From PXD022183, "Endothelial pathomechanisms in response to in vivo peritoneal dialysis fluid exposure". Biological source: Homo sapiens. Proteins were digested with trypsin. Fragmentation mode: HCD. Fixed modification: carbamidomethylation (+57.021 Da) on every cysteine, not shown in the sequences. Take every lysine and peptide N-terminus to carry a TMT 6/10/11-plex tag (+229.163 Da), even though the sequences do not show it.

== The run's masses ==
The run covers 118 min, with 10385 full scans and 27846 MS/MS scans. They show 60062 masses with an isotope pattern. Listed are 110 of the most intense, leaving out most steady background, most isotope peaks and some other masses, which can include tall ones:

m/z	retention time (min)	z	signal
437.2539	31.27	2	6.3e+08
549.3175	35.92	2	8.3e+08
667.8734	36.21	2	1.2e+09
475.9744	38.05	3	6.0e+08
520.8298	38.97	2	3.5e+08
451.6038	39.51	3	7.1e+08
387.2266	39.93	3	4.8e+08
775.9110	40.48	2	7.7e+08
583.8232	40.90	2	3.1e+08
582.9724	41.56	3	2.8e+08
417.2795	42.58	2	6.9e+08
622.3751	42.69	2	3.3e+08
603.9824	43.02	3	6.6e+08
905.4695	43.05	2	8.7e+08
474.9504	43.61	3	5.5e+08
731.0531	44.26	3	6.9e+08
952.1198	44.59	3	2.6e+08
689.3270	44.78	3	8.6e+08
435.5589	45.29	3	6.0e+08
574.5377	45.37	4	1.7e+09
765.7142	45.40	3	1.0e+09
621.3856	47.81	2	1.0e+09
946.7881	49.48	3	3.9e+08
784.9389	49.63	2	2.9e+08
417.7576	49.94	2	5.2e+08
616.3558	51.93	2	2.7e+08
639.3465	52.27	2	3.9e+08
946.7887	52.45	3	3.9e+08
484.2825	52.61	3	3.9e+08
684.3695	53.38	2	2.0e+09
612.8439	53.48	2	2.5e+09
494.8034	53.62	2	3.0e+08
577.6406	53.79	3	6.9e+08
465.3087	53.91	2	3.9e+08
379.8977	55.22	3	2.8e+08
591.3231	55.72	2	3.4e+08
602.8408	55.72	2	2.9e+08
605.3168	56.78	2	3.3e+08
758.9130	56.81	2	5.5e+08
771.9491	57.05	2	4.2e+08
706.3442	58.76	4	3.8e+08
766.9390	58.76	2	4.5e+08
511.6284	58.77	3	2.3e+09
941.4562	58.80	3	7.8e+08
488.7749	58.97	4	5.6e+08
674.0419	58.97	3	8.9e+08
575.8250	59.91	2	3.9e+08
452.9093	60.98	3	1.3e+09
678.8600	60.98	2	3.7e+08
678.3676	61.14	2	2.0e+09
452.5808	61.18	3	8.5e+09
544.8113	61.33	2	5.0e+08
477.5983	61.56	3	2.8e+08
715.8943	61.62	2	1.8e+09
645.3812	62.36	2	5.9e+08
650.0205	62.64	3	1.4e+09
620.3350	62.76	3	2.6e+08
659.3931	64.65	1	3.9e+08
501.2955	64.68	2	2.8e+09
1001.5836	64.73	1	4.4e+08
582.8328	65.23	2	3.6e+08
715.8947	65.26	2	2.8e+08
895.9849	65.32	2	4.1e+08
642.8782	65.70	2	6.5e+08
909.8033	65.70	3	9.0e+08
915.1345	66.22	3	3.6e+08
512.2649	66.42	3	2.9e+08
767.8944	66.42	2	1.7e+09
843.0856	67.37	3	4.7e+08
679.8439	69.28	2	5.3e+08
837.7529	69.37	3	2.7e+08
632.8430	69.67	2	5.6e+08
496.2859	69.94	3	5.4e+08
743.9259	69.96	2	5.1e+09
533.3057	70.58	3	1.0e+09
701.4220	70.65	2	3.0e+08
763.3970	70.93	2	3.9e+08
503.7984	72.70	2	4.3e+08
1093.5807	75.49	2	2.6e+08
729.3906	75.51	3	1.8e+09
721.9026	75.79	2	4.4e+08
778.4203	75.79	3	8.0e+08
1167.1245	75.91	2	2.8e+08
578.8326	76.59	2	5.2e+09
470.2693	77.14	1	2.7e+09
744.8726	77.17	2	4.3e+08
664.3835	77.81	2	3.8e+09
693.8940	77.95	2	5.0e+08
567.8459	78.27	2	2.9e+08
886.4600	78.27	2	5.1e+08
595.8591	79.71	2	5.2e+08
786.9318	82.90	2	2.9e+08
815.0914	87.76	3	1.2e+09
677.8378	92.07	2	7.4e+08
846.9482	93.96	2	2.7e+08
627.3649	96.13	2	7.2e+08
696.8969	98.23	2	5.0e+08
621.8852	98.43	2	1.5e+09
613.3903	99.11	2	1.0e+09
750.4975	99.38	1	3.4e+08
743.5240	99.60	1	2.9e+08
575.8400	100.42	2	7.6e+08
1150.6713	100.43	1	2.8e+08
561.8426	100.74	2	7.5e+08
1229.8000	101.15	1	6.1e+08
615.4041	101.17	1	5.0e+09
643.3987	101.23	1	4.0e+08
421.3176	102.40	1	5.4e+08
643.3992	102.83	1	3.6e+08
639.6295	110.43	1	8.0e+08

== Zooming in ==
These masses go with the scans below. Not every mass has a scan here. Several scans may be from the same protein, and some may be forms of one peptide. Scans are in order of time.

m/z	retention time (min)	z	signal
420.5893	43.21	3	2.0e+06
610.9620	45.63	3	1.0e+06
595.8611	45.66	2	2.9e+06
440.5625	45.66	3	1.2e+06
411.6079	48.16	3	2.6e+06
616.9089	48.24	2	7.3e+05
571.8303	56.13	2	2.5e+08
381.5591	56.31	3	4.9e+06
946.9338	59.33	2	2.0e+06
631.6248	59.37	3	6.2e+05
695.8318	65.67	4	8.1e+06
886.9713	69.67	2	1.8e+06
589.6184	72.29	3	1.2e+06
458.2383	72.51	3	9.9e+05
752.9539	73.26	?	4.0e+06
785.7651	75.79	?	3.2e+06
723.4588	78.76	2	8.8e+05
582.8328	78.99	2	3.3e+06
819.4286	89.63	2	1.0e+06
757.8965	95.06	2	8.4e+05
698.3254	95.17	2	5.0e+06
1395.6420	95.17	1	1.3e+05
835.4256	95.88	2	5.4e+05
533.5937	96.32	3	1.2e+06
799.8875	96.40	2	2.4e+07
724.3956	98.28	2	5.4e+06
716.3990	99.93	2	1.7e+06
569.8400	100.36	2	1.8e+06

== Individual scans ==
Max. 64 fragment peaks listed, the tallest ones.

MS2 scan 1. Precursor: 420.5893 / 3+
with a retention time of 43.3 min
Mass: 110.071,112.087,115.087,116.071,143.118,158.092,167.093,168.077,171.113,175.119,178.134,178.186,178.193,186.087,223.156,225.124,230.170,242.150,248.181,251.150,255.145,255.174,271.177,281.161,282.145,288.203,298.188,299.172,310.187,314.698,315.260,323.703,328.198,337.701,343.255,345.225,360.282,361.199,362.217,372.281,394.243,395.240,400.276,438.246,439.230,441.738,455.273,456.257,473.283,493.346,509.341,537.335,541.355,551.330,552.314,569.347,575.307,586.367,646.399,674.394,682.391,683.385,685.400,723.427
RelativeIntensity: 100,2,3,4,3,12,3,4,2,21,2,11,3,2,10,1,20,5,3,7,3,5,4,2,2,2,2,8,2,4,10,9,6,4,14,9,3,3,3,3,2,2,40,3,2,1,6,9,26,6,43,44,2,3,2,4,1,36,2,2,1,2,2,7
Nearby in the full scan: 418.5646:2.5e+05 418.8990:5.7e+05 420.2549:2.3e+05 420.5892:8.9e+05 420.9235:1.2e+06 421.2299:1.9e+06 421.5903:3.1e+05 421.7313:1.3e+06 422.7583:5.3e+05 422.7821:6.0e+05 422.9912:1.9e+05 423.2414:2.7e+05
Assigned peaks: {"imm(H)": 110.071, "imm(R-NH3)": 112.087, "internal GL-CO": 143.118, "y1-NH3": 158.092, "internal GL": 171.113, "y1": 175.119, "internal QG": 186.087, "internal HL-CO": 223.156, "tag ion": 230.170, "internal LQ": 242.150, "internal HL": 251.150, "y2-NH3": 271.177, "y2": 288.203, "internal LQG": 299.172, "a1": 315.260, "y3-NH3": 328.198, "b4^2": 337.701, "b1": 343.255, "y3": 345.225, "y6^2": 362.217, "a2": 372.281, "b5^2": 394.243, "b2": 400.276, "y4-H2O": 455.273, "y4-NH3": 456.257, "y4": 473.283, "a3": 509.341, "b3": 537.335, "y5": 586.367, "a4": 646.399, "b4": 674.394, "y6": 723.427}
Best hit: LGHHLQGLR
Reliability: 0.99
Lower-ranked matches: none in contention

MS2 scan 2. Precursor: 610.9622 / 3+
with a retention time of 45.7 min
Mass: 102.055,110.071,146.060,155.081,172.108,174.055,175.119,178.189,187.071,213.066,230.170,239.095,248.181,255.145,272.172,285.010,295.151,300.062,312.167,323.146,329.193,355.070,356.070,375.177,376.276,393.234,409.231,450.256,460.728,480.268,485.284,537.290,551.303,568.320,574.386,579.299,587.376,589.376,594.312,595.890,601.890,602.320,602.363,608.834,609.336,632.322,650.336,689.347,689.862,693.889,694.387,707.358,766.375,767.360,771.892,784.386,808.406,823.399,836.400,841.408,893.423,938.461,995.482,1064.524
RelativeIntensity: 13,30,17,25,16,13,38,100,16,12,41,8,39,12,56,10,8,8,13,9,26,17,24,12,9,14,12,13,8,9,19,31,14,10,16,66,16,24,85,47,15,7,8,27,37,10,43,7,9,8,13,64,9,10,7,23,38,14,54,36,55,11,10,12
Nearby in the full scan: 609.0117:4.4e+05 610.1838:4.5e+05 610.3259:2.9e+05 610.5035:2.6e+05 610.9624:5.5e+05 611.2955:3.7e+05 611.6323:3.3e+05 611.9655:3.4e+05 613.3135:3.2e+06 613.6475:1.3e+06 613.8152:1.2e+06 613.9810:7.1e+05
Assigned peaks: {"imm(E)": 102.055, "imm(H)": 110.071, "internal GP": 155.081, "y1": 175.119, "internal GE": 187.071, "tag ion": 230.170, "y2-NH3": 255.145, "y2": 272.172, "internal GGAH": 323.146, "b1": 393.234, "y3": 409.231, "b2": 450.256, "y4": 480.268, "y5": 537.290, "a3": 551.303, "b3": 579.299, "y6": 594.312, "b4-H2O": 632.322, "b4": 650.336, "b5-H2O": 689.347, "b5": 707.358, "y7-NH3": 767.360, "y7": 784.386, "a6": 808.406, "b6": 836.400, "y8": 841.408, "b7": 893.423, "y9": 938.461, "y10": 995.482}
Best hit: YGEAGEGPGW[+3.9949]GGAHPR
Reliability: 0.90
Lower-ranked matches: none in contention

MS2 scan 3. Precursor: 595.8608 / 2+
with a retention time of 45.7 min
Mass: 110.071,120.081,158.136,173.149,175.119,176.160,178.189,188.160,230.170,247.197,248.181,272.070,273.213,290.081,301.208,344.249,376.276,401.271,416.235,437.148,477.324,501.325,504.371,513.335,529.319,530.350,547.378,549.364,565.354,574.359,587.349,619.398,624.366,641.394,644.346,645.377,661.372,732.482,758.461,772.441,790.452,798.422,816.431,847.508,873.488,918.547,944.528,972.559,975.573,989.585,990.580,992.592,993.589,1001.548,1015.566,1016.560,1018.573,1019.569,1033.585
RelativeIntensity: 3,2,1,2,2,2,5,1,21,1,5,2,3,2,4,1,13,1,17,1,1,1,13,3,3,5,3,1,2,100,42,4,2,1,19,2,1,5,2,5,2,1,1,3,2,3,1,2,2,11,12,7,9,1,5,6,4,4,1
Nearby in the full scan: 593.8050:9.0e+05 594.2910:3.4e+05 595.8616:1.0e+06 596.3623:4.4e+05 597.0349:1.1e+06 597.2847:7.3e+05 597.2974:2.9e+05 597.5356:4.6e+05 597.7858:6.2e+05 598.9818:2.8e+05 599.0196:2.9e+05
Assigned peaks: {"tag ion": 230.170, "a1": 273.213, "b1": 301.208, "y1": 376.276, "b2": 416.235, "y2": 477.324, "a3": 501.325, "b3": 529.319, "y3-H2O": 530.350, "precursor-NH3^2": 587.349, "y4-NH3": 645.377, "y5-NH3": 758.461, "b6-NH3": 798.422, "y6-NH3": 873.488}
Best hit: ADINATK
Reliability: 0.95
Lower-ranked matches: none in contention

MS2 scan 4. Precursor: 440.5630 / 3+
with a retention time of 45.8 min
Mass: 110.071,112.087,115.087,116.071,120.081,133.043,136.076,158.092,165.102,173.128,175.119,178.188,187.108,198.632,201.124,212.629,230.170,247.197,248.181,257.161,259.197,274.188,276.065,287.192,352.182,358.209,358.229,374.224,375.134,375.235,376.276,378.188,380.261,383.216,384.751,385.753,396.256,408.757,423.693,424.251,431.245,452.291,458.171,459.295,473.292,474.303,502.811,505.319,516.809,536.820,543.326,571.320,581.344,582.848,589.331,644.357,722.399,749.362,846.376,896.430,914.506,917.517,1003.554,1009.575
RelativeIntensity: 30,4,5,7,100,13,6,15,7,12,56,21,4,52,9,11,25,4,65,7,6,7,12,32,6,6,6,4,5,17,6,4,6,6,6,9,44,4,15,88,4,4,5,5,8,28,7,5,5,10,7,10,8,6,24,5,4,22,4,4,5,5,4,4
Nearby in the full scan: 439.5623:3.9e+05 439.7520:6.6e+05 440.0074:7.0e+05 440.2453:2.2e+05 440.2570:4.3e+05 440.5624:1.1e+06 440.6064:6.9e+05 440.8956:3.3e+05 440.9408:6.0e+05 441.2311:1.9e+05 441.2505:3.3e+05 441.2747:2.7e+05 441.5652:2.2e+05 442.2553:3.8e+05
Assigned peaks: {"imm(H)": 110.071, "imm(R-NH3)": 112.087, "imm(F)": 120.081, "imm(C(cam))": 133.043, "y1-NH3": 158.092, "internal VT-CO": 173.128, "y1": 175.119, "internal VT": 201.124, "b2^2": 212.629, "tag ion": 230.170, "y2-NH3": 257.161, "a1": 259.197, "y2": 274.188, "internal CD": 276.065, "b1": 287.192, "y3-NH3": 358.209, "internal CDV": 375.134, "y3": 375.235, "a2": 396.256, "b5^2": 423.693, "b2": 424.251, "y4": 474.303, "a3": 543.326, "b3": 571.320, "y5": 589.331, "y6": 749.362, "b5": 846.376, "y7": 896.430}
Best hit: GHFCDVTVR
Reliability: 0.99
Lower-ranked matches: none in contention

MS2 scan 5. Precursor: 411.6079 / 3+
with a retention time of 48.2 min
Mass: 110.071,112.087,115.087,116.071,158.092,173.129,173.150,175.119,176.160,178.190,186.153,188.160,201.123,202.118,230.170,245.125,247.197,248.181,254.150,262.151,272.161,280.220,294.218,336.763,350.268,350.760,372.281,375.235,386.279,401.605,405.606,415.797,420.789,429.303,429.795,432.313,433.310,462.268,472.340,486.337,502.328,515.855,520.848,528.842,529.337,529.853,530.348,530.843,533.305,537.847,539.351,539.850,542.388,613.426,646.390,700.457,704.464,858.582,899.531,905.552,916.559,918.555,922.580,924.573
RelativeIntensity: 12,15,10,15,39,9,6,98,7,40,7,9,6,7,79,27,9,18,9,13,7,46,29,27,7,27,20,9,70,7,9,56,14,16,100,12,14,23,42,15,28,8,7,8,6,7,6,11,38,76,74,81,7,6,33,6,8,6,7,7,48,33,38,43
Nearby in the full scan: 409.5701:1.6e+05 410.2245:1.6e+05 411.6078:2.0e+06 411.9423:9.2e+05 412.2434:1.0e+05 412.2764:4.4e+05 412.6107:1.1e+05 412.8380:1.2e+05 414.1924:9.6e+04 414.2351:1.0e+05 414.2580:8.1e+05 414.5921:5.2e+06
Assigned peaks: {"imm(R-NH3)": 112.087, "y1-NH3": 158.092, "y1": 175.119, "tag ion": 230.170, "y2-NH3": 245.125, "internal IAS-H2O": 254.150, "y2": 262.151, "internal IAS": 272.161, "b1^2": 294.218, "b2^2": 350.760, "y3": 375.235, "b3^2": 386.279, "precursor-H2O^3": 405.606, "b4-H2O^2": 420.789, "b4^2": 429.795, "y4": 462.268, "b5^2": 486.337, "b6-H2O^2": 520.848, "b6^2": 529.853, "y5": 533.305, "y6": 646.390, "b4": 858.582}
Best hit: KIASLSR
Reliability: 0.99
Lower-ranked matches: none in contention

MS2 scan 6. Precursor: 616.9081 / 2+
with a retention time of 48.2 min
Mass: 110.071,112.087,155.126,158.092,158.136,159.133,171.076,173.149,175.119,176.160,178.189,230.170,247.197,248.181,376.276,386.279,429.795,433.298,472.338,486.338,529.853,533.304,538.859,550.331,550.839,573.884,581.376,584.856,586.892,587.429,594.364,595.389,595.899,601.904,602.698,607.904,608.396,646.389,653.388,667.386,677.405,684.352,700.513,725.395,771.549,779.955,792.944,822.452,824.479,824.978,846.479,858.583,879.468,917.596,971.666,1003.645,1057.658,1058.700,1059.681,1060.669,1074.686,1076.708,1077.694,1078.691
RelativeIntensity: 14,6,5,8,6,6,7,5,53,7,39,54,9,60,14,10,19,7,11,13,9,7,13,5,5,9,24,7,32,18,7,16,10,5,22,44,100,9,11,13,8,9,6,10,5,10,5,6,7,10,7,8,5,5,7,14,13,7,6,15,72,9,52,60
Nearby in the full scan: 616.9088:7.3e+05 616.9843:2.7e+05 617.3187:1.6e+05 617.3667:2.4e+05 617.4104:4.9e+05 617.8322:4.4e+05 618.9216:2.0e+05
The same neutral mass as scan 5, at another charge and at about the same time. Shared peaks include that scan's b4, b4^2, b5^2, b6^2, y1, y5 and y6.
Assigned peaks: {"imm(R-NH3)": 112.087, "y1-NH3": 158.092, "y1": 175.119, "tag ion": 230.170, "b4^2": 429.795, "b5^2": 486.338, "b6^2": 529.853, "y5": 533.304, "b1": 587.429, "precursor-H2O^2": 607.904, "precursor-NH3^2": 608.396, "y6": 646.389, "b2": 700.513, "b3": 771.549, "b4": 858.583, "b5": 971.666, "b6": 1058.700}
Best hit: KIASLSR
Reliability: 0.98
Lower-ranked matches: none in contention

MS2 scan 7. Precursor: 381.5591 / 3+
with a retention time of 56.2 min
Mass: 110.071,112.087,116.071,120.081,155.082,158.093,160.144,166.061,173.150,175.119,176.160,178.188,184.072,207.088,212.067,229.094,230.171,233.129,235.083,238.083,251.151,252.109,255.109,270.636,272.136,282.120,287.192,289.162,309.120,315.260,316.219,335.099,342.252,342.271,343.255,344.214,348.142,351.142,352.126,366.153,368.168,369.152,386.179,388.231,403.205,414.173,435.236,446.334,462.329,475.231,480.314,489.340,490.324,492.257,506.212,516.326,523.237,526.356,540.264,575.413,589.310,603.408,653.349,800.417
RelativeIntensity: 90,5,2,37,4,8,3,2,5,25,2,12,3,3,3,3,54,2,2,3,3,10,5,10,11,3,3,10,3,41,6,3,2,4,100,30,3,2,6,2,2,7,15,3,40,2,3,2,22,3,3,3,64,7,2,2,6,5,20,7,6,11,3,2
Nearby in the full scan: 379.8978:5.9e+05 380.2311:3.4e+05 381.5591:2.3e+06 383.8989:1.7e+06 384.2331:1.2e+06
Assigned peaks: {"imm(H)": 110.071, "imm(R-NH3)": 112.087, "imm(F)": 120.081, "y1-NH3": 158.093, "y1": 175.119, "internal NN": 229.094, "tag ion": 230.171, "internal LH": 251.151, "internal HN": 252.109, "y4^2": 270.636, "y2-NH3": 272.136, "y2": 289.162, "a1": 315.260, "b1": 343.255, "internal HNN": 366.153, "y3-NH3": 386.179, "y3": 403.205, "a2": 462.329, "b2": 490.324, "y4-NH3": 523.237, "y4": 540.264, "a3": 575.413, "b3": 603.408, "y5": 653.349, "y6": 800.417}
Best hit: LFLHNNR
Reliability: 0.99
Lower-ranked matches: none in contention

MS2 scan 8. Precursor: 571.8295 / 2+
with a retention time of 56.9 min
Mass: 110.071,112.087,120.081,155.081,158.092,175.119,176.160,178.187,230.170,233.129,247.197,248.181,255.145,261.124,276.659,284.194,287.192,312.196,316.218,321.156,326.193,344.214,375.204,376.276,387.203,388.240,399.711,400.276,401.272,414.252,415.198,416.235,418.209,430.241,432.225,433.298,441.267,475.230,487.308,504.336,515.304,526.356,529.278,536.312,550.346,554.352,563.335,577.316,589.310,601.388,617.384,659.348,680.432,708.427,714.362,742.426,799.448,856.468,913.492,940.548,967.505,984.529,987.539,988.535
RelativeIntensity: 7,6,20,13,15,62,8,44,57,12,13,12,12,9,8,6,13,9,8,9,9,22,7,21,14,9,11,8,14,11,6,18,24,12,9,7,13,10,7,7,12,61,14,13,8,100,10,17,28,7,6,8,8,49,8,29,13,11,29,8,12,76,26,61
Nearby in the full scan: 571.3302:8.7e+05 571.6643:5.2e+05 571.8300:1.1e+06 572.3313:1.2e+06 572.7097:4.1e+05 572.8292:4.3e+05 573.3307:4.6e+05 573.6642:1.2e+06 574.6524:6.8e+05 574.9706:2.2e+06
Assigned peaks: {"imm(R-NH3)": 112.087, "y1-NH3": 158.092, "y1": 175.119, "tag ion": 230.170, "b1": 287.192, "a2": 316.218, "y2-NH3": 321.156, "b2": 344.214, "internal PGPY": 415.198, "y3-NH3": 418.209, "b3": 441.267, "y4-NH3": 475.230, "a4": 526.356, "b4": 554.352, "y5": 589.310, "a6": 680.432, "b6": 708.427, "y7": 799.448, "y8": 856.468}
Best hit: GGPLPGPYR
Reliability: 0.99
Lower-ranked matches: none in contention

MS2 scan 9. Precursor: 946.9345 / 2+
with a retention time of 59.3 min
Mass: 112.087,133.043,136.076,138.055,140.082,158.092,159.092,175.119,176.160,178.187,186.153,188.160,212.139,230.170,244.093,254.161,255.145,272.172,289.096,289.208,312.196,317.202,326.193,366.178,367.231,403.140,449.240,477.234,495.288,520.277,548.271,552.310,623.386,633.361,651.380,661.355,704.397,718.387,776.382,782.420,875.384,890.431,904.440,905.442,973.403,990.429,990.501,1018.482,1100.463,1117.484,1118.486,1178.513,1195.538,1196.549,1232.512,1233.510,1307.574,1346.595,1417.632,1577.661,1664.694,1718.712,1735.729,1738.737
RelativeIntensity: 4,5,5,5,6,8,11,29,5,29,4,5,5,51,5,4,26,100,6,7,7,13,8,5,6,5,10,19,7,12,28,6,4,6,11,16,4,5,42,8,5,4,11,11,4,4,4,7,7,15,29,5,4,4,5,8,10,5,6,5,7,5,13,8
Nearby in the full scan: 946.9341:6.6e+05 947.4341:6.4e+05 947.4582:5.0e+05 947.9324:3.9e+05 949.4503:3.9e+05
Assigned peaks: {"imm(R-NH3)": 112.087, "imm(C(cam))": 133.043, "y1-NH3": 158.092, "imm(W)": 159.092, "y1": 175.119, "tag ion": 230.170, "internal DQ": 244.093, "y2-H2O": 254.161, "y2-NH3": 255.145, "y2": 272.172, "internal CQ": 289.096, "a1": 289.208, "b1": 317.202, "internal QNC": 403.140, "a2": 449.240, "b2": 477.234, "a3": 520.277, "b3": 548.271, "a4": 633.361, "b4": 661.355, "b5": 776.382, "y6": 875.384, "b6": 904.440, "b6 13C": 905.442, "b7": 1018.482, "y8-NH3": 1100.463, "y8": 1117.484, "b8": 1178.513, "y9": 1232.512}
Best hit: SCALDQNCQWEPR
Reliability: 0.99
Lower-ranked matches: none in contention

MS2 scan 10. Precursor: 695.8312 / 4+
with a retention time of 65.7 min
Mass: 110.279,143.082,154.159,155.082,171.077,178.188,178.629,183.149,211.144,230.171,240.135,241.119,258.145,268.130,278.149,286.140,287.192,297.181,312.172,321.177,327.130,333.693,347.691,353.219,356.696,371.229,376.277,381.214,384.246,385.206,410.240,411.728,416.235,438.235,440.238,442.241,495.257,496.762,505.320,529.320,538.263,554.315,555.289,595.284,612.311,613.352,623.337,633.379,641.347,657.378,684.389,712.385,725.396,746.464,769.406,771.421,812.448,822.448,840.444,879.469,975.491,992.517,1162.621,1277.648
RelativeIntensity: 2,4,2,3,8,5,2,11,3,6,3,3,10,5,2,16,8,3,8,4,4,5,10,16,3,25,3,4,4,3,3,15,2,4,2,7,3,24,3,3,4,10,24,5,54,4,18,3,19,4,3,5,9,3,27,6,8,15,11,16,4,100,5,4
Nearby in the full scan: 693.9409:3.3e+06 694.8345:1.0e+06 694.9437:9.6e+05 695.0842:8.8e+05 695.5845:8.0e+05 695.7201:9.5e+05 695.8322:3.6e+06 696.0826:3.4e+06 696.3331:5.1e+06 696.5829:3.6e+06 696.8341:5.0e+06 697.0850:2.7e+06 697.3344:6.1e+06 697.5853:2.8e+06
Assigned peaks: no assignments
Best hit: unassigned

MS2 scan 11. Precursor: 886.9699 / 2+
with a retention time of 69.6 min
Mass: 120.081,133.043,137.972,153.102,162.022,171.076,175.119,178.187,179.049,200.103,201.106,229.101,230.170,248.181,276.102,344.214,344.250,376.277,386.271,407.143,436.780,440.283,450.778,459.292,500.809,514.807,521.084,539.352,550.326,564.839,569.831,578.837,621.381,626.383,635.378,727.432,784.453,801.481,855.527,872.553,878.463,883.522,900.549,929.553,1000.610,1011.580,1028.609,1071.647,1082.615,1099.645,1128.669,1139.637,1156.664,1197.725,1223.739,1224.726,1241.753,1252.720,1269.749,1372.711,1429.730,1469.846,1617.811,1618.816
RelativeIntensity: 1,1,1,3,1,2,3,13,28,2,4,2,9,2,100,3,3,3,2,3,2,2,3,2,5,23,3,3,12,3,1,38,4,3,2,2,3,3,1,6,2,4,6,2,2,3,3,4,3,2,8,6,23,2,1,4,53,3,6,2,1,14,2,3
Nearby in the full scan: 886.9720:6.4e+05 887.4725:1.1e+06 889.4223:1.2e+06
Assigned peaks: {"imm(C(cam))": 133.043, "y1": 179.049, "internal QA": 200.103, "internal PM-CO": 201.106, "internal PM": 229.101, "tag ion": 230.170, "y2": 276.102, "b1": 386.271, "y3": 407.143, "b2-NH3": 440.283, "b7^2": 450.778, "b8^2": 514.807, "b3-NH3": 539.352, "b9^2": 550.326, "b10-H2O^2": 569.831, "b10^2": 578.837, "b4-NH3": 626.383, "b11^2": 635.378, "b5-NH3": 727.432, "b6-NH3": 784.453, "b6": 801.481, "a7": 872.553, "precursor-NH3^2": 878.463, "b7-NH3": 883.522, "b7": 900.549, "a8": 1000.610, "b8-NH3": 1011.580, "b8": 1028.609, "a9": 1071.647, "b9-NH3": 1082.615, "b9": 1099.645, "a10": 1128.669, "b10-NH3": 1139.637, "b10": 1156.664, "a11": 1241.753, "b11-NH3": 1252.720, "b11": 1269.749}
Best hit: RAVSTGVQAGIPMPC
Reliability: 0.99
Lower-ranked matches: none in contention

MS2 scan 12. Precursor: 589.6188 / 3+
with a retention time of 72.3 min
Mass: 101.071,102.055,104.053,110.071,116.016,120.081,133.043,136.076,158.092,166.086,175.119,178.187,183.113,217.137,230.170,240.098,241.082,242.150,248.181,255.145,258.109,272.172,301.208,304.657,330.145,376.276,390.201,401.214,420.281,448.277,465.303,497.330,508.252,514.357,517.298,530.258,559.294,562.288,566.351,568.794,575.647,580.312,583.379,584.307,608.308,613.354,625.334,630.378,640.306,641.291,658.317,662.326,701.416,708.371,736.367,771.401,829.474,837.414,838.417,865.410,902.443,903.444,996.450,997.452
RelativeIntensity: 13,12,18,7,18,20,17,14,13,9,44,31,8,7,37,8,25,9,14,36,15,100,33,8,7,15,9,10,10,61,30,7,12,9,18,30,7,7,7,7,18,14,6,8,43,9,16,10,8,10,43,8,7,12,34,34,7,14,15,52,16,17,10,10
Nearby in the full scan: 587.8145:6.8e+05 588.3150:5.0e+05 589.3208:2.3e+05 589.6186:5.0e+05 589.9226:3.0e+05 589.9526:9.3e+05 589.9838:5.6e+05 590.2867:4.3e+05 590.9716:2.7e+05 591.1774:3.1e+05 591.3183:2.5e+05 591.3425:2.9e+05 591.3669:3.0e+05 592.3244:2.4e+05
Assigned peaks: {"imm(Q)": 101.071, "imm(E)": 102.055, "imm(M)": 104.053, "imm(F)": 120.081, "imm(C(cam))": 133.043, "y1-NH3": 158.092, "y1": 175.119, "tag ion": 230.170, "internal QE-H2O": 240.098, "internal LQ": 242.150, "y2-NH3": 255.145, "internal QE": 258.109, "y2": 272.172, "b1": 301.208, "y3": 401.214, "a2": 420.281, "b2": 448.277, "y4": 530.258, "a3": 580.312, "b3": 608.308, "y5-H2O": 640.306, "y5-NH3": 641.291, "y5": 658.317, "a4": 708.371, "b4": 736.367, "y6": 771.401, "a5": 837.414, "a5 13C": 838.417, "b5": 865.410, "y7": 902.443, "y7 13C": 903.444, "b6": 996.450, "b6 13C": 997.452}
Best hit: AFCQEMLQEEPR
Reliability: 0.99
Lower-ranked matches: none in contention

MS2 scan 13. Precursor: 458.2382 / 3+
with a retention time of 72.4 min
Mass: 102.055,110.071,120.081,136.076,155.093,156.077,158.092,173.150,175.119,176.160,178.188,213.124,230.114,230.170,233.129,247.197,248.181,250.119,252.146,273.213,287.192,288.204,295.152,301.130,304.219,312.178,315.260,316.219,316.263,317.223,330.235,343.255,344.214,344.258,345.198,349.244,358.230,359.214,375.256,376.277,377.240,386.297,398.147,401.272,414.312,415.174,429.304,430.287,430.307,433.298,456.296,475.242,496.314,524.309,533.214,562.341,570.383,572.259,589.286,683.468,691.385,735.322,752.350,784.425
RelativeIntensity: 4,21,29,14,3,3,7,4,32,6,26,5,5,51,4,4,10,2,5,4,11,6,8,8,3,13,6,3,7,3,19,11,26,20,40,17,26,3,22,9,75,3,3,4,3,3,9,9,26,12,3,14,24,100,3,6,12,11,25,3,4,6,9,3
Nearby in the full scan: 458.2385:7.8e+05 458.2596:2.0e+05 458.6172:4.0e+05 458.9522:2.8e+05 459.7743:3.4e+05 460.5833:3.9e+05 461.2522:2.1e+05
Assigned peaks: {"imm(H)": 110.071, "imm(F)": 120.081, "imm(Y)": 136.076, "y1-NH3": 158.092, "y1": 175.119, "tag ion": 230.170, "y2-NH3": 295.152, "internal YH": 301.130, "y2": 312.178, "a1": 349.244, "b1": 377.240, "internal NYH": 415.174, "y3": 475.242, "a2": 496.314, "b2": 524.309, "y4-NH3": 572.259, "y4": 589.286, "y5-NH3": 735.322, "y5": 752.350, "b4": 784.425}
Best hit: FFPYNYHR
Reliability: 0.99
Lower-ranked matches: none in contention

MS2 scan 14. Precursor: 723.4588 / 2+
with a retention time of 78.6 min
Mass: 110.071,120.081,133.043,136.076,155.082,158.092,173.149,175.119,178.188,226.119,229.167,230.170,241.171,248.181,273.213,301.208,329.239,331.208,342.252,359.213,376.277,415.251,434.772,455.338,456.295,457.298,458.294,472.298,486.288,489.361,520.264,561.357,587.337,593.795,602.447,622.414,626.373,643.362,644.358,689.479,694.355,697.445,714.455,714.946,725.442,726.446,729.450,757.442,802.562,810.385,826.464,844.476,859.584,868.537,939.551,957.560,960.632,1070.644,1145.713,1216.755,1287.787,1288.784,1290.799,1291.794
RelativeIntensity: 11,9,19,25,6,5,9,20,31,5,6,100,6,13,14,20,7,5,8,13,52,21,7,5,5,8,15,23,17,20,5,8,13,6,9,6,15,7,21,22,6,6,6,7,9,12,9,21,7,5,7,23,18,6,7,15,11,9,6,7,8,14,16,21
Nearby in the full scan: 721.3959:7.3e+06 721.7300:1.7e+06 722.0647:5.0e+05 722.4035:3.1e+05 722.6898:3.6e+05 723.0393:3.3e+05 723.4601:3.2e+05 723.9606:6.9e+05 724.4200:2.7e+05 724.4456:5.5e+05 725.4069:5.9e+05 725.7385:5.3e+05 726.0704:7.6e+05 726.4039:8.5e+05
Assigned peaks: {"tag ion": 230.170, "a1": 273.213, "b1": 301.208, "y1": 376.277, "b2": 415.251, "a3": 458.294, "b3": 486.288, "y2": 489.361, "b4": 587.337, "y3": 602.447, "b5": 644.358, "y4": 689.479, "precursor-H2O^2": 714.455, "precursor-NH3^2": 714.946, "a6": 729.450, "b6": 757.442, "y5": 802.562, "b7-H2O": 826.464, "b7": 844.476, "y6": 859.584, "b8-H2O": 939.551, "b8": 957.560, "y7": 960.632, "b9": 1070.644, "y9": 1145.713}
Best hit: ANATGISLIK
Reliability: 0.99
Lower-ranked matches: none in contention

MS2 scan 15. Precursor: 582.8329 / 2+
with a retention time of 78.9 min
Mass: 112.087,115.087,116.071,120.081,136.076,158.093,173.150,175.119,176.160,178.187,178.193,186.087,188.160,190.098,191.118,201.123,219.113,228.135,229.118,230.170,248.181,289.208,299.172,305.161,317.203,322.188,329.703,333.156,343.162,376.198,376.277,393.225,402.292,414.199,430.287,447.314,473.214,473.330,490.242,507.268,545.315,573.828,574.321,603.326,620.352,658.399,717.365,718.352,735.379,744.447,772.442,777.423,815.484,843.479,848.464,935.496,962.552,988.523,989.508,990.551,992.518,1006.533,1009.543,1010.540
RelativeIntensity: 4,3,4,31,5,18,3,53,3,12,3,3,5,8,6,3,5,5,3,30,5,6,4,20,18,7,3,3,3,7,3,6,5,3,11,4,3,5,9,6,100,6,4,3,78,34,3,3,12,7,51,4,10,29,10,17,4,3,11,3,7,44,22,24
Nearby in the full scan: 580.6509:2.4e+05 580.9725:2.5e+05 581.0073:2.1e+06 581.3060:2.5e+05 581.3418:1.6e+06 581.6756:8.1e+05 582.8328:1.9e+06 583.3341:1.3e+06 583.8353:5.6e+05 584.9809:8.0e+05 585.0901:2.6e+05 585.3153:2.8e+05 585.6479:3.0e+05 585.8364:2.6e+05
Assigned peaks: {"imm(R-NH3)": 112.087, "imm(F)": 120.081, "y1-NH3": 158.093, "y1": 175.119, "internal NA": 186.087, "internal AF-CO": 191.118, "internal LD-CO": 201.123, "internal AF": 219.113, "internal IN": 228.135, "internal LD": 229.118, "tag ion": 230.170, "a1": 289.208, "internal INA": 299.172, "y2-NH3": 305.161, "b1": 317.203, "y2": 322.188, "internal NAF": 333.156, "internal DIN": 343.162, "y3-NH3": 376.198, "y3": 393.225, "a2": 402.292, "internal DINA": 414.199, "b2": 430.287, "y4-NH3": 490.242, "y4": 507.268, "b3": 545.315, "precursor-H2O^2": 573.828, "precursor-NH3^2": 574.321, "y5-NH3": 603.326, "y5": 620.352, "b4": 658.399, "y6-H2O": 717.365, "y6-NH3": 718.352, "y6": 735.379, "a5": 744.447, "b5": 772.442, "a6": 815.484, "b6": 843.479, "y7": 848.464, "a7": 962.552, "b7": 990.551}
Best hit: SLDINAFR
Reliability: 0.99
Lower-ranked matches: none in contention

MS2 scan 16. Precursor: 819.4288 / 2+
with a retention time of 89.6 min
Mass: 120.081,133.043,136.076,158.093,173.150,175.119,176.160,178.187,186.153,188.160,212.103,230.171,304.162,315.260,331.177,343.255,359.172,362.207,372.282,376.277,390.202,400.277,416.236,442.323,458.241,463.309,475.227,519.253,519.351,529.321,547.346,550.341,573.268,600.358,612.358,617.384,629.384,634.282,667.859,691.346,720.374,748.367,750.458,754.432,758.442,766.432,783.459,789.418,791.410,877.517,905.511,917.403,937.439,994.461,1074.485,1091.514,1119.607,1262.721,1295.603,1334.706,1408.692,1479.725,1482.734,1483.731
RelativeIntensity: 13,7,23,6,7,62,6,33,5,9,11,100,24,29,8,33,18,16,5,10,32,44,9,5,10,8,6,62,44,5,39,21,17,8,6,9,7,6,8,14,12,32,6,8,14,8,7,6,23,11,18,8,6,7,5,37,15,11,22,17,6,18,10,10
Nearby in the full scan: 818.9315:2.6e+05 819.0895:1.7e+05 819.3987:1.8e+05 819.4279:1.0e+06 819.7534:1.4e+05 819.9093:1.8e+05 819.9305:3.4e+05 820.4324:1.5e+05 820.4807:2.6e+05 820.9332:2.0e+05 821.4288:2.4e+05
Assigned peaks: {"imm(F)": 120.081, "y1-NH3": 158.093, "y1": 175.119, "internal PGG": 212.103, "tag ion": 230.171, "a1": 315.260, "b1": 343.255, "internal GFPG": 359.172, "a2": 372.282, "b2": 400.277, "internal PGGFV": 458.241, "y4": 519.253, "a3": 519.351, "b3": 547.346, "internal PGGFVD": 573.268, "y5": 634.282, "b6": 758.442, "a7": 877.517, "b7": 905.511, "y8": 937.439, "y9": 994.461, "y10-NH3": 1074.485, "y10": 1091.514, "b9": 1119.607, "y12": 1295.603}
Best hit: LGFPGGFVDTQDR
Reliability: 0.99
Lower-ranked matches: none in contention

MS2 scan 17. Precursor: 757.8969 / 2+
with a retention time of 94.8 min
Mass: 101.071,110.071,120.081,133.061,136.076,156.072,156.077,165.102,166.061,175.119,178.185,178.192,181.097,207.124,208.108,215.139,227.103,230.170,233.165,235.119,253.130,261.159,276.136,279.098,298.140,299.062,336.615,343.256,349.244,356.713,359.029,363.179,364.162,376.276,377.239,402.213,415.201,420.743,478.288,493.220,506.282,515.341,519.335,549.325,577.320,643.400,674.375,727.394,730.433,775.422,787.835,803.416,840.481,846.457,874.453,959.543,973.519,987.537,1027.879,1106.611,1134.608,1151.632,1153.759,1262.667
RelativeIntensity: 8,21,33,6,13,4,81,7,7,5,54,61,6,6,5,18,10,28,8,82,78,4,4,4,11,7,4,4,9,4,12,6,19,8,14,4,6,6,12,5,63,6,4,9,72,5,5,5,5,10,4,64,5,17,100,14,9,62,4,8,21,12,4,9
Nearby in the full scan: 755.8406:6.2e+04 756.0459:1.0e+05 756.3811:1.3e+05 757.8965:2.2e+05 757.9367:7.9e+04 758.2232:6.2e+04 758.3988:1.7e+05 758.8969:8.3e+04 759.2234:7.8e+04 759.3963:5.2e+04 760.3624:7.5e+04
Assigned peaks: {"imm(Q)": 101.071, "imm(H)": 110.071, "imm(F)": 120.081, "y1": 156.077, "internal PE": 227.103, "tag ion": 230.170, "internal LF-CO": 233.165, "y2-H2O": 235.119, "y2": 253.130, "internal LF": 261.159, "internal FQ": 276.136, "internal EAP": 298.140, "a1": 349.244, "y3-H2O": 363.179, "y3-NH3": 364.162, "b1": 377.239, "a2": 478.288, "b2": 506.282, "a3": 549.325, "b3": 577.320, "b4": 674.375, "a5": 775.422, "b5": 803.416, "a6": 846.457, "b6": 874.453, "a7": 959.543, "b7": 987.537, "a8": 1106.611, "b8": 1134.608, "b9": 1262.667}
Best hit: FEAPEALFQPH
Reliability: 0.99
Lower-ranked matches: none in contention

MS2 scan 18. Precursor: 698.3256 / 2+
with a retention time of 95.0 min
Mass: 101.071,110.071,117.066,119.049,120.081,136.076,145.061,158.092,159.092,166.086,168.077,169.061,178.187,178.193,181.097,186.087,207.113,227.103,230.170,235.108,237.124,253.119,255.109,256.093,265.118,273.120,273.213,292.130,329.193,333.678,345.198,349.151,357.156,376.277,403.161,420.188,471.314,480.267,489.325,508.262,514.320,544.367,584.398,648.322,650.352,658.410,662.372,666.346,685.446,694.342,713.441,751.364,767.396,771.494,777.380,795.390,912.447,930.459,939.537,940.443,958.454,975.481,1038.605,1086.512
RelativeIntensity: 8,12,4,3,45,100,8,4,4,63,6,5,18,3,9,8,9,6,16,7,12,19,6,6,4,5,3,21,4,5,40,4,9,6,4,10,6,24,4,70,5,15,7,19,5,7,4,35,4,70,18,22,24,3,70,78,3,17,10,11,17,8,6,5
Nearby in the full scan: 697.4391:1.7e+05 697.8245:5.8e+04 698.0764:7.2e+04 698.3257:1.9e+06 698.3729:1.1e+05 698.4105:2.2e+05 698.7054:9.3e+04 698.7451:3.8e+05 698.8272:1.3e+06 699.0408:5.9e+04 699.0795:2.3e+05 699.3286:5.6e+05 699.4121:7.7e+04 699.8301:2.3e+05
Assigned peaks: {"imm(Q)": 101.071, "internal GS-CO": 117.066, "imm(F)": 120.081, "imm(Y)": 136.076, "internal GS": 145.061, "internal QG-CO": 158.092, "imm(W)": 159.092, "y1": 166.086, "internal QG": 186.087, "tag ion": 230.170, "y2-H2O": 235.108, "internal TY-CO": 237.124, "y2": 253.119, "internal QGS-H2O": 255.109, "internal TY": 265.118, "internal QGS": 273.120, "y3-H2O": 292.130, "b1": 345.198, "internal YQG": 349.151, "y4-H2O": 420.188, "a2": 480.267, "b2": 508.262, "a3": 666.346, "b3": 694.342, "a4": 767.396, "b4-H2O": 777.380, "b4": 795.390, "a5": 930.459, "b5-H2O": 940.443, "b5": 958.454, "b6": 1086.512}
Best hit: DYWTYQGSF
Reliability: 0.99
Lower-ranked matches: none in contention

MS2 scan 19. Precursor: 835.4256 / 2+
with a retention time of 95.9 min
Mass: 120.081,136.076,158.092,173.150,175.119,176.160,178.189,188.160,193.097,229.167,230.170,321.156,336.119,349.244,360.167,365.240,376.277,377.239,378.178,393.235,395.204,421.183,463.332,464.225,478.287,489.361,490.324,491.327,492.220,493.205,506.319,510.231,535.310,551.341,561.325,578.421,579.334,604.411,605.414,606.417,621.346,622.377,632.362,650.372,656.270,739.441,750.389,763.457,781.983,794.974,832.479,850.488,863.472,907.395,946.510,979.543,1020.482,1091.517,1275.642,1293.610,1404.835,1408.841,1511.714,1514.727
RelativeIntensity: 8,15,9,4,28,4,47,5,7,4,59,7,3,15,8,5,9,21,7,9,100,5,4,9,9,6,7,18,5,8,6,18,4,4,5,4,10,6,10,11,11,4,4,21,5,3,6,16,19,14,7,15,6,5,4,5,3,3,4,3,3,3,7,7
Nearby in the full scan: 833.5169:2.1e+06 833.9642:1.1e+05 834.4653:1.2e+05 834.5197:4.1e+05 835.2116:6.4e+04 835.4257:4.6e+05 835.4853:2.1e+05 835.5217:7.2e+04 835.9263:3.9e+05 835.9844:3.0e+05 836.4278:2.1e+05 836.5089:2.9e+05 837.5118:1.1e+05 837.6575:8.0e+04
Assigned peaks: {"imm(F)": 120.081, "imm(Y)": 136.076, "y1-NH3": 158.092, "y1": 175.119, "tag ion": 230.170, "y2-NH3": 321.156, "internal YDG": 336.119, "a1": 349.244, "b1": 377.239, "y3-NH3": 378.178, "y3": 395.204, "b2": 478.287, "y4-H2O": 492.220, "y4-NH3": 493.205, "y4": 510.231, "a3": 551.341, "b3-H2O": 561.325, "b3": 579.334, "a4": 622.377, "b4-H2O": 632.362, "b4": 650.372, "y5-NH3": 656.270, "b5": 763.457, "b6-H2O": 832.479, "b6": 850.488, "y7": 907.395, "b7-H2O": 979.543, "y8": 1020.482, "y9": 1091.517, "b9": 1275.642, "y11": 1293.610}
Best hit: FTTALSFYDGYR
Reliability: 0.99
Lower-ranked matches: none in contention

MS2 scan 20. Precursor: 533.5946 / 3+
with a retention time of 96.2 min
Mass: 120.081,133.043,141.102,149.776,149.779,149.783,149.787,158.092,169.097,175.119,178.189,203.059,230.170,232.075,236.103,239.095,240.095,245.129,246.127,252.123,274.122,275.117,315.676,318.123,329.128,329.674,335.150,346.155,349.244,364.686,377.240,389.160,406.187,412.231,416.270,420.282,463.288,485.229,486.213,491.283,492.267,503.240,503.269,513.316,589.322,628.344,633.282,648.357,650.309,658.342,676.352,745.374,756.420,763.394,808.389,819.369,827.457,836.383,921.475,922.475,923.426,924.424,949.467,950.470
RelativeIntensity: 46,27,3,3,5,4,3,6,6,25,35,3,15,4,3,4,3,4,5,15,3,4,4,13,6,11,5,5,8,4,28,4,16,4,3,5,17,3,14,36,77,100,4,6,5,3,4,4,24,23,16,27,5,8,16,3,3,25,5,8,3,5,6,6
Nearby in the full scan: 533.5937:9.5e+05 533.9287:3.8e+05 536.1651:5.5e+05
Assigned peaks: {"imm(F)": 120.081, "imm(C(cam))": 133.043, "internal PA-CO": 141.102, "y1-NH3": 158.092, "internal PA": 169.097, "y1": 175.119, "tag ion": 230.170, "internal AC": 232.075, "internal FP": 245.129, "internal CL-CO": 246.127, "y4^2": 252.123, "internal CL": 274.122, "y2-NH3": 318.123, "internal PAC": 329.128, "y2": 335.150, "a1": 349.244, "b1": 377.240, "y3-NH3": 389.160, "y3": 406.187, "y4-H2O": 485.229, "y4-NH3": 486.213, "b2": 492.267, "y4": 503.240, "b3": 589.322, "y5-NH3": 633.282, "a4": 648.357, "y5": 650.309, "b4-H2O": 658.342, "b4": 676.352, "y6": 763.394, "a5": 808.389, "b5": 836.383, "a6": 921.475, "y7": 923.426, "b6": 949.467, "b6 13C": 950.470}
Best hit: FDPSCLFPACR
Reliability: 0.99
Lower-ranked matches: none in contention

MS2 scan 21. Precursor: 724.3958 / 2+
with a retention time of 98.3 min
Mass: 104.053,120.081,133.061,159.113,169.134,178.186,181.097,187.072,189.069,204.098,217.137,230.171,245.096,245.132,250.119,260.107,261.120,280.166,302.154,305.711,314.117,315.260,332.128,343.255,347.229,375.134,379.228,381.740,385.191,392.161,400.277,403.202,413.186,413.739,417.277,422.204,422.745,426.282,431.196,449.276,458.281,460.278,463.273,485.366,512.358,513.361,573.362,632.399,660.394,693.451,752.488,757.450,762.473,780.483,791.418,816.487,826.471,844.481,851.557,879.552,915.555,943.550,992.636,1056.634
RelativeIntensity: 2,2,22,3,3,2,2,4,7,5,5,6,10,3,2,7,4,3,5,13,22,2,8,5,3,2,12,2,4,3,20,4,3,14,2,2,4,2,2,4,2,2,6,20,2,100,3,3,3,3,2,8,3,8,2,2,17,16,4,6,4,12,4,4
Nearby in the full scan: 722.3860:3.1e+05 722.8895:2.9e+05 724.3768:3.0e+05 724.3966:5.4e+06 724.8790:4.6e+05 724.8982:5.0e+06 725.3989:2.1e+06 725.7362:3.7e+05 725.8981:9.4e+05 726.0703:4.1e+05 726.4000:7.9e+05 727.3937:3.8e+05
Assigned peaks: {"imm(M)": 104.053, "y1": 133.061, "y2-NH3": 187.072, "internal MG": 189.069, "y2": 204.098, "internal LM-CO": 217.137, "tag ion": 230.171, "internal PM[+15.9949]": 245.096, "internal LM": 245.132, "internal MGA": 260.107, "y3": 261.120, "internal LMG": 302.154, "internal PM[+15.9949]S-H2O": 314.117, "a1": 315.260, "internal PM[+15.9949]S": 332.128, "b1": 343.255, "y4-NH3": 375.134, "y4": 392.161, "b2": 400.277, "internal PM[+15.9949]SV": 431.196, "a3": 485.366, "b3": 513.361, "b5-CH4SO": 693.451, "b5": 757.450, "b6-CH4SO": 780.483, "a6": 816.487, "b6-H2O": 826.471, "b6": 844.481, "b7-CH4SO": 879.552, "a7": 915.555, "b7": 943.550, "b8-CH4SO": 992.636, "b8": 1056.634}
Best hit: LGIPM[+15.9949]SVLMGAN
Reliability: 0.75
Lower-ranked matches: LGIP[+15.9949]MSVLMGAN, probability 0.20

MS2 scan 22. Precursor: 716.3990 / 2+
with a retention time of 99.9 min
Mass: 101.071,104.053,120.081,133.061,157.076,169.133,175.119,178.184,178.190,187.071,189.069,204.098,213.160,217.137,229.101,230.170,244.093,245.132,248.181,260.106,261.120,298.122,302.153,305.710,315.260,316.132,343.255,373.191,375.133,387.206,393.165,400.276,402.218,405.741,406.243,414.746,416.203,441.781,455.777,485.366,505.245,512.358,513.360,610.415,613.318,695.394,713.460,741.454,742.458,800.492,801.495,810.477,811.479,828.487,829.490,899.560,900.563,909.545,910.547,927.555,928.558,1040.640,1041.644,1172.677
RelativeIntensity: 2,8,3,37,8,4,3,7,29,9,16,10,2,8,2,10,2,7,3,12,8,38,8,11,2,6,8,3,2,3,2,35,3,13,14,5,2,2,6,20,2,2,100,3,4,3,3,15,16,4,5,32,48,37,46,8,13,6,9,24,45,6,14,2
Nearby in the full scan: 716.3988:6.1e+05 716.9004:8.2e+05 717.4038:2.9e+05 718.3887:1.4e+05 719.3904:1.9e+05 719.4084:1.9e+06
Assigned peaks: {"imm(M)": 104.053, "y1": 133.061, "y2-NH3": 187.071, "internal MG": 189.069, "y2": 204.098, "internal VL": 213.160, "internal LM-CO": 217.137, "internal PM": 229.101, "tag ion": 230.170, "y3-NH3": 244.093, "internal LM": 245.132, "internal MGA": 260.106, "y3": 261.120, "internal PMS-H2O": 298.122, "internal LMG": 302.153, "a1": 315.260, "internal PMS": 316.132, "b1": 343.255, "internal LMGA": 373.191, "y4-NH3": 375.133, "b2": 400.276, "a3": 485.366, "y5": 505.245, "b3": 513.360, "b4": 610.415, "a5": 713.460, "b5": 741.454, "a6": 800.492, "b6-H2O": 810.477, "b6": 828.487, "a7": 899.560, "b7-H2O": 909.545, "b7": 927.555, "b8": 1040.640}
Best hit: LGIPMSVLMGAN
Reliability: 0.99
Lower-ranked matches: none in contention

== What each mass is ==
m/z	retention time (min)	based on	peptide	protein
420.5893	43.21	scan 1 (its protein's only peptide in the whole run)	LGHHLQGLR	VPS51 (rests on one peptide)
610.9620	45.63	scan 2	YGEAGEGPGW[+3.9949]GGAHPR	VARS1
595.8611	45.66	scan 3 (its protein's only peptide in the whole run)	ADINATK	CDR2L (rests on one peptide)
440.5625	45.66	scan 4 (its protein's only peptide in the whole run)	GHFCDVTVR	ZBTB45 (or a close relative) (rests on one peptide)
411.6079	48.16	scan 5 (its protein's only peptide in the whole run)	KIASLSR	ECHDC3 (rests on one peptide)
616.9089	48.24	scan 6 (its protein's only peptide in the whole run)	KIASLSR	ECHDC3 (rests on one peptide)
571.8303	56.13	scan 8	GGPLPGPYR	CA3
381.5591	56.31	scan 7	LFLHNNR	PXDN
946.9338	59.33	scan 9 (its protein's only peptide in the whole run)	SCALDQNCQWEPR	ATRN (rests on one peptide)
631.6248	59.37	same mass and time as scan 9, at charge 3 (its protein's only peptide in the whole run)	SCALDQNCQWEPR	ATRN (rests on one peptide)
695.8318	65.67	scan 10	unlabelled	-
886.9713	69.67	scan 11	RAVSTGVQAGIPMPC	PGD
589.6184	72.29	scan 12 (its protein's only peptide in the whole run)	AFCQEMLQEEPR	RDH14 (rests on one peptide)
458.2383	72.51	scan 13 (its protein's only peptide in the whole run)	FFPYNYHR	PDZD11 (rests on one peptide)
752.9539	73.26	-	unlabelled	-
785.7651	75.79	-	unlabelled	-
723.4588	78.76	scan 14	ANATGISLIK	GPD1
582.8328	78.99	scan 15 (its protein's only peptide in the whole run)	SLDINAFR	SMAP2 (rests on one peptide)
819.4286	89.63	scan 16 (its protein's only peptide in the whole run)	LGFPGGFVDTQDR	NUDT16 (rests on one peptide)
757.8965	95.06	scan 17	FEAPEALFQPH	ACTR2
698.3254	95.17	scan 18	DYWTYQGSF	CA3
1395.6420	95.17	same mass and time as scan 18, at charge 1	DYWTYQGSF	CA3
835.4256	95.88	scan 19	FTTALSFYDGYR	PGD
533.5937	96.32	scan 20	FDPSCLFPACR	CA3
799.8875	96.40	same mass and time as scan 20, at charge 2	FDPSCLFPACR	CA3
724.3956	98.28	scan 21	LGIPM[+15.9949]SVLMGAN (site uncertain)	GPD1
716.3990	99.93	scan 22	LGIPMSVLMGAN	GPD1
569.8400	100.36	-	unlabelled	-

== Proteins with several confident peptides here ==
- Scans 8, 18 and 20: 3 peptides of Carbonic anhydrase 3 (CA3, P07451). These scans cover residues 81-89 and 178-197 of its 260 residues.
- Scans 11 and 19: 2 peptides of 6-phosphogluconate dehydrogenase, decarboxylating (PGD, P52209). These scans cover residues 408-434 of its 483 residues.
- Scans 14, 21 and 22: 2 peptides of Glycerol-3-phosphate dehydrogenase [NAD(+)], cytoplasmic (GPD1, P21695). These scans cover residues 111-120 and 140-151 of its 349 residues.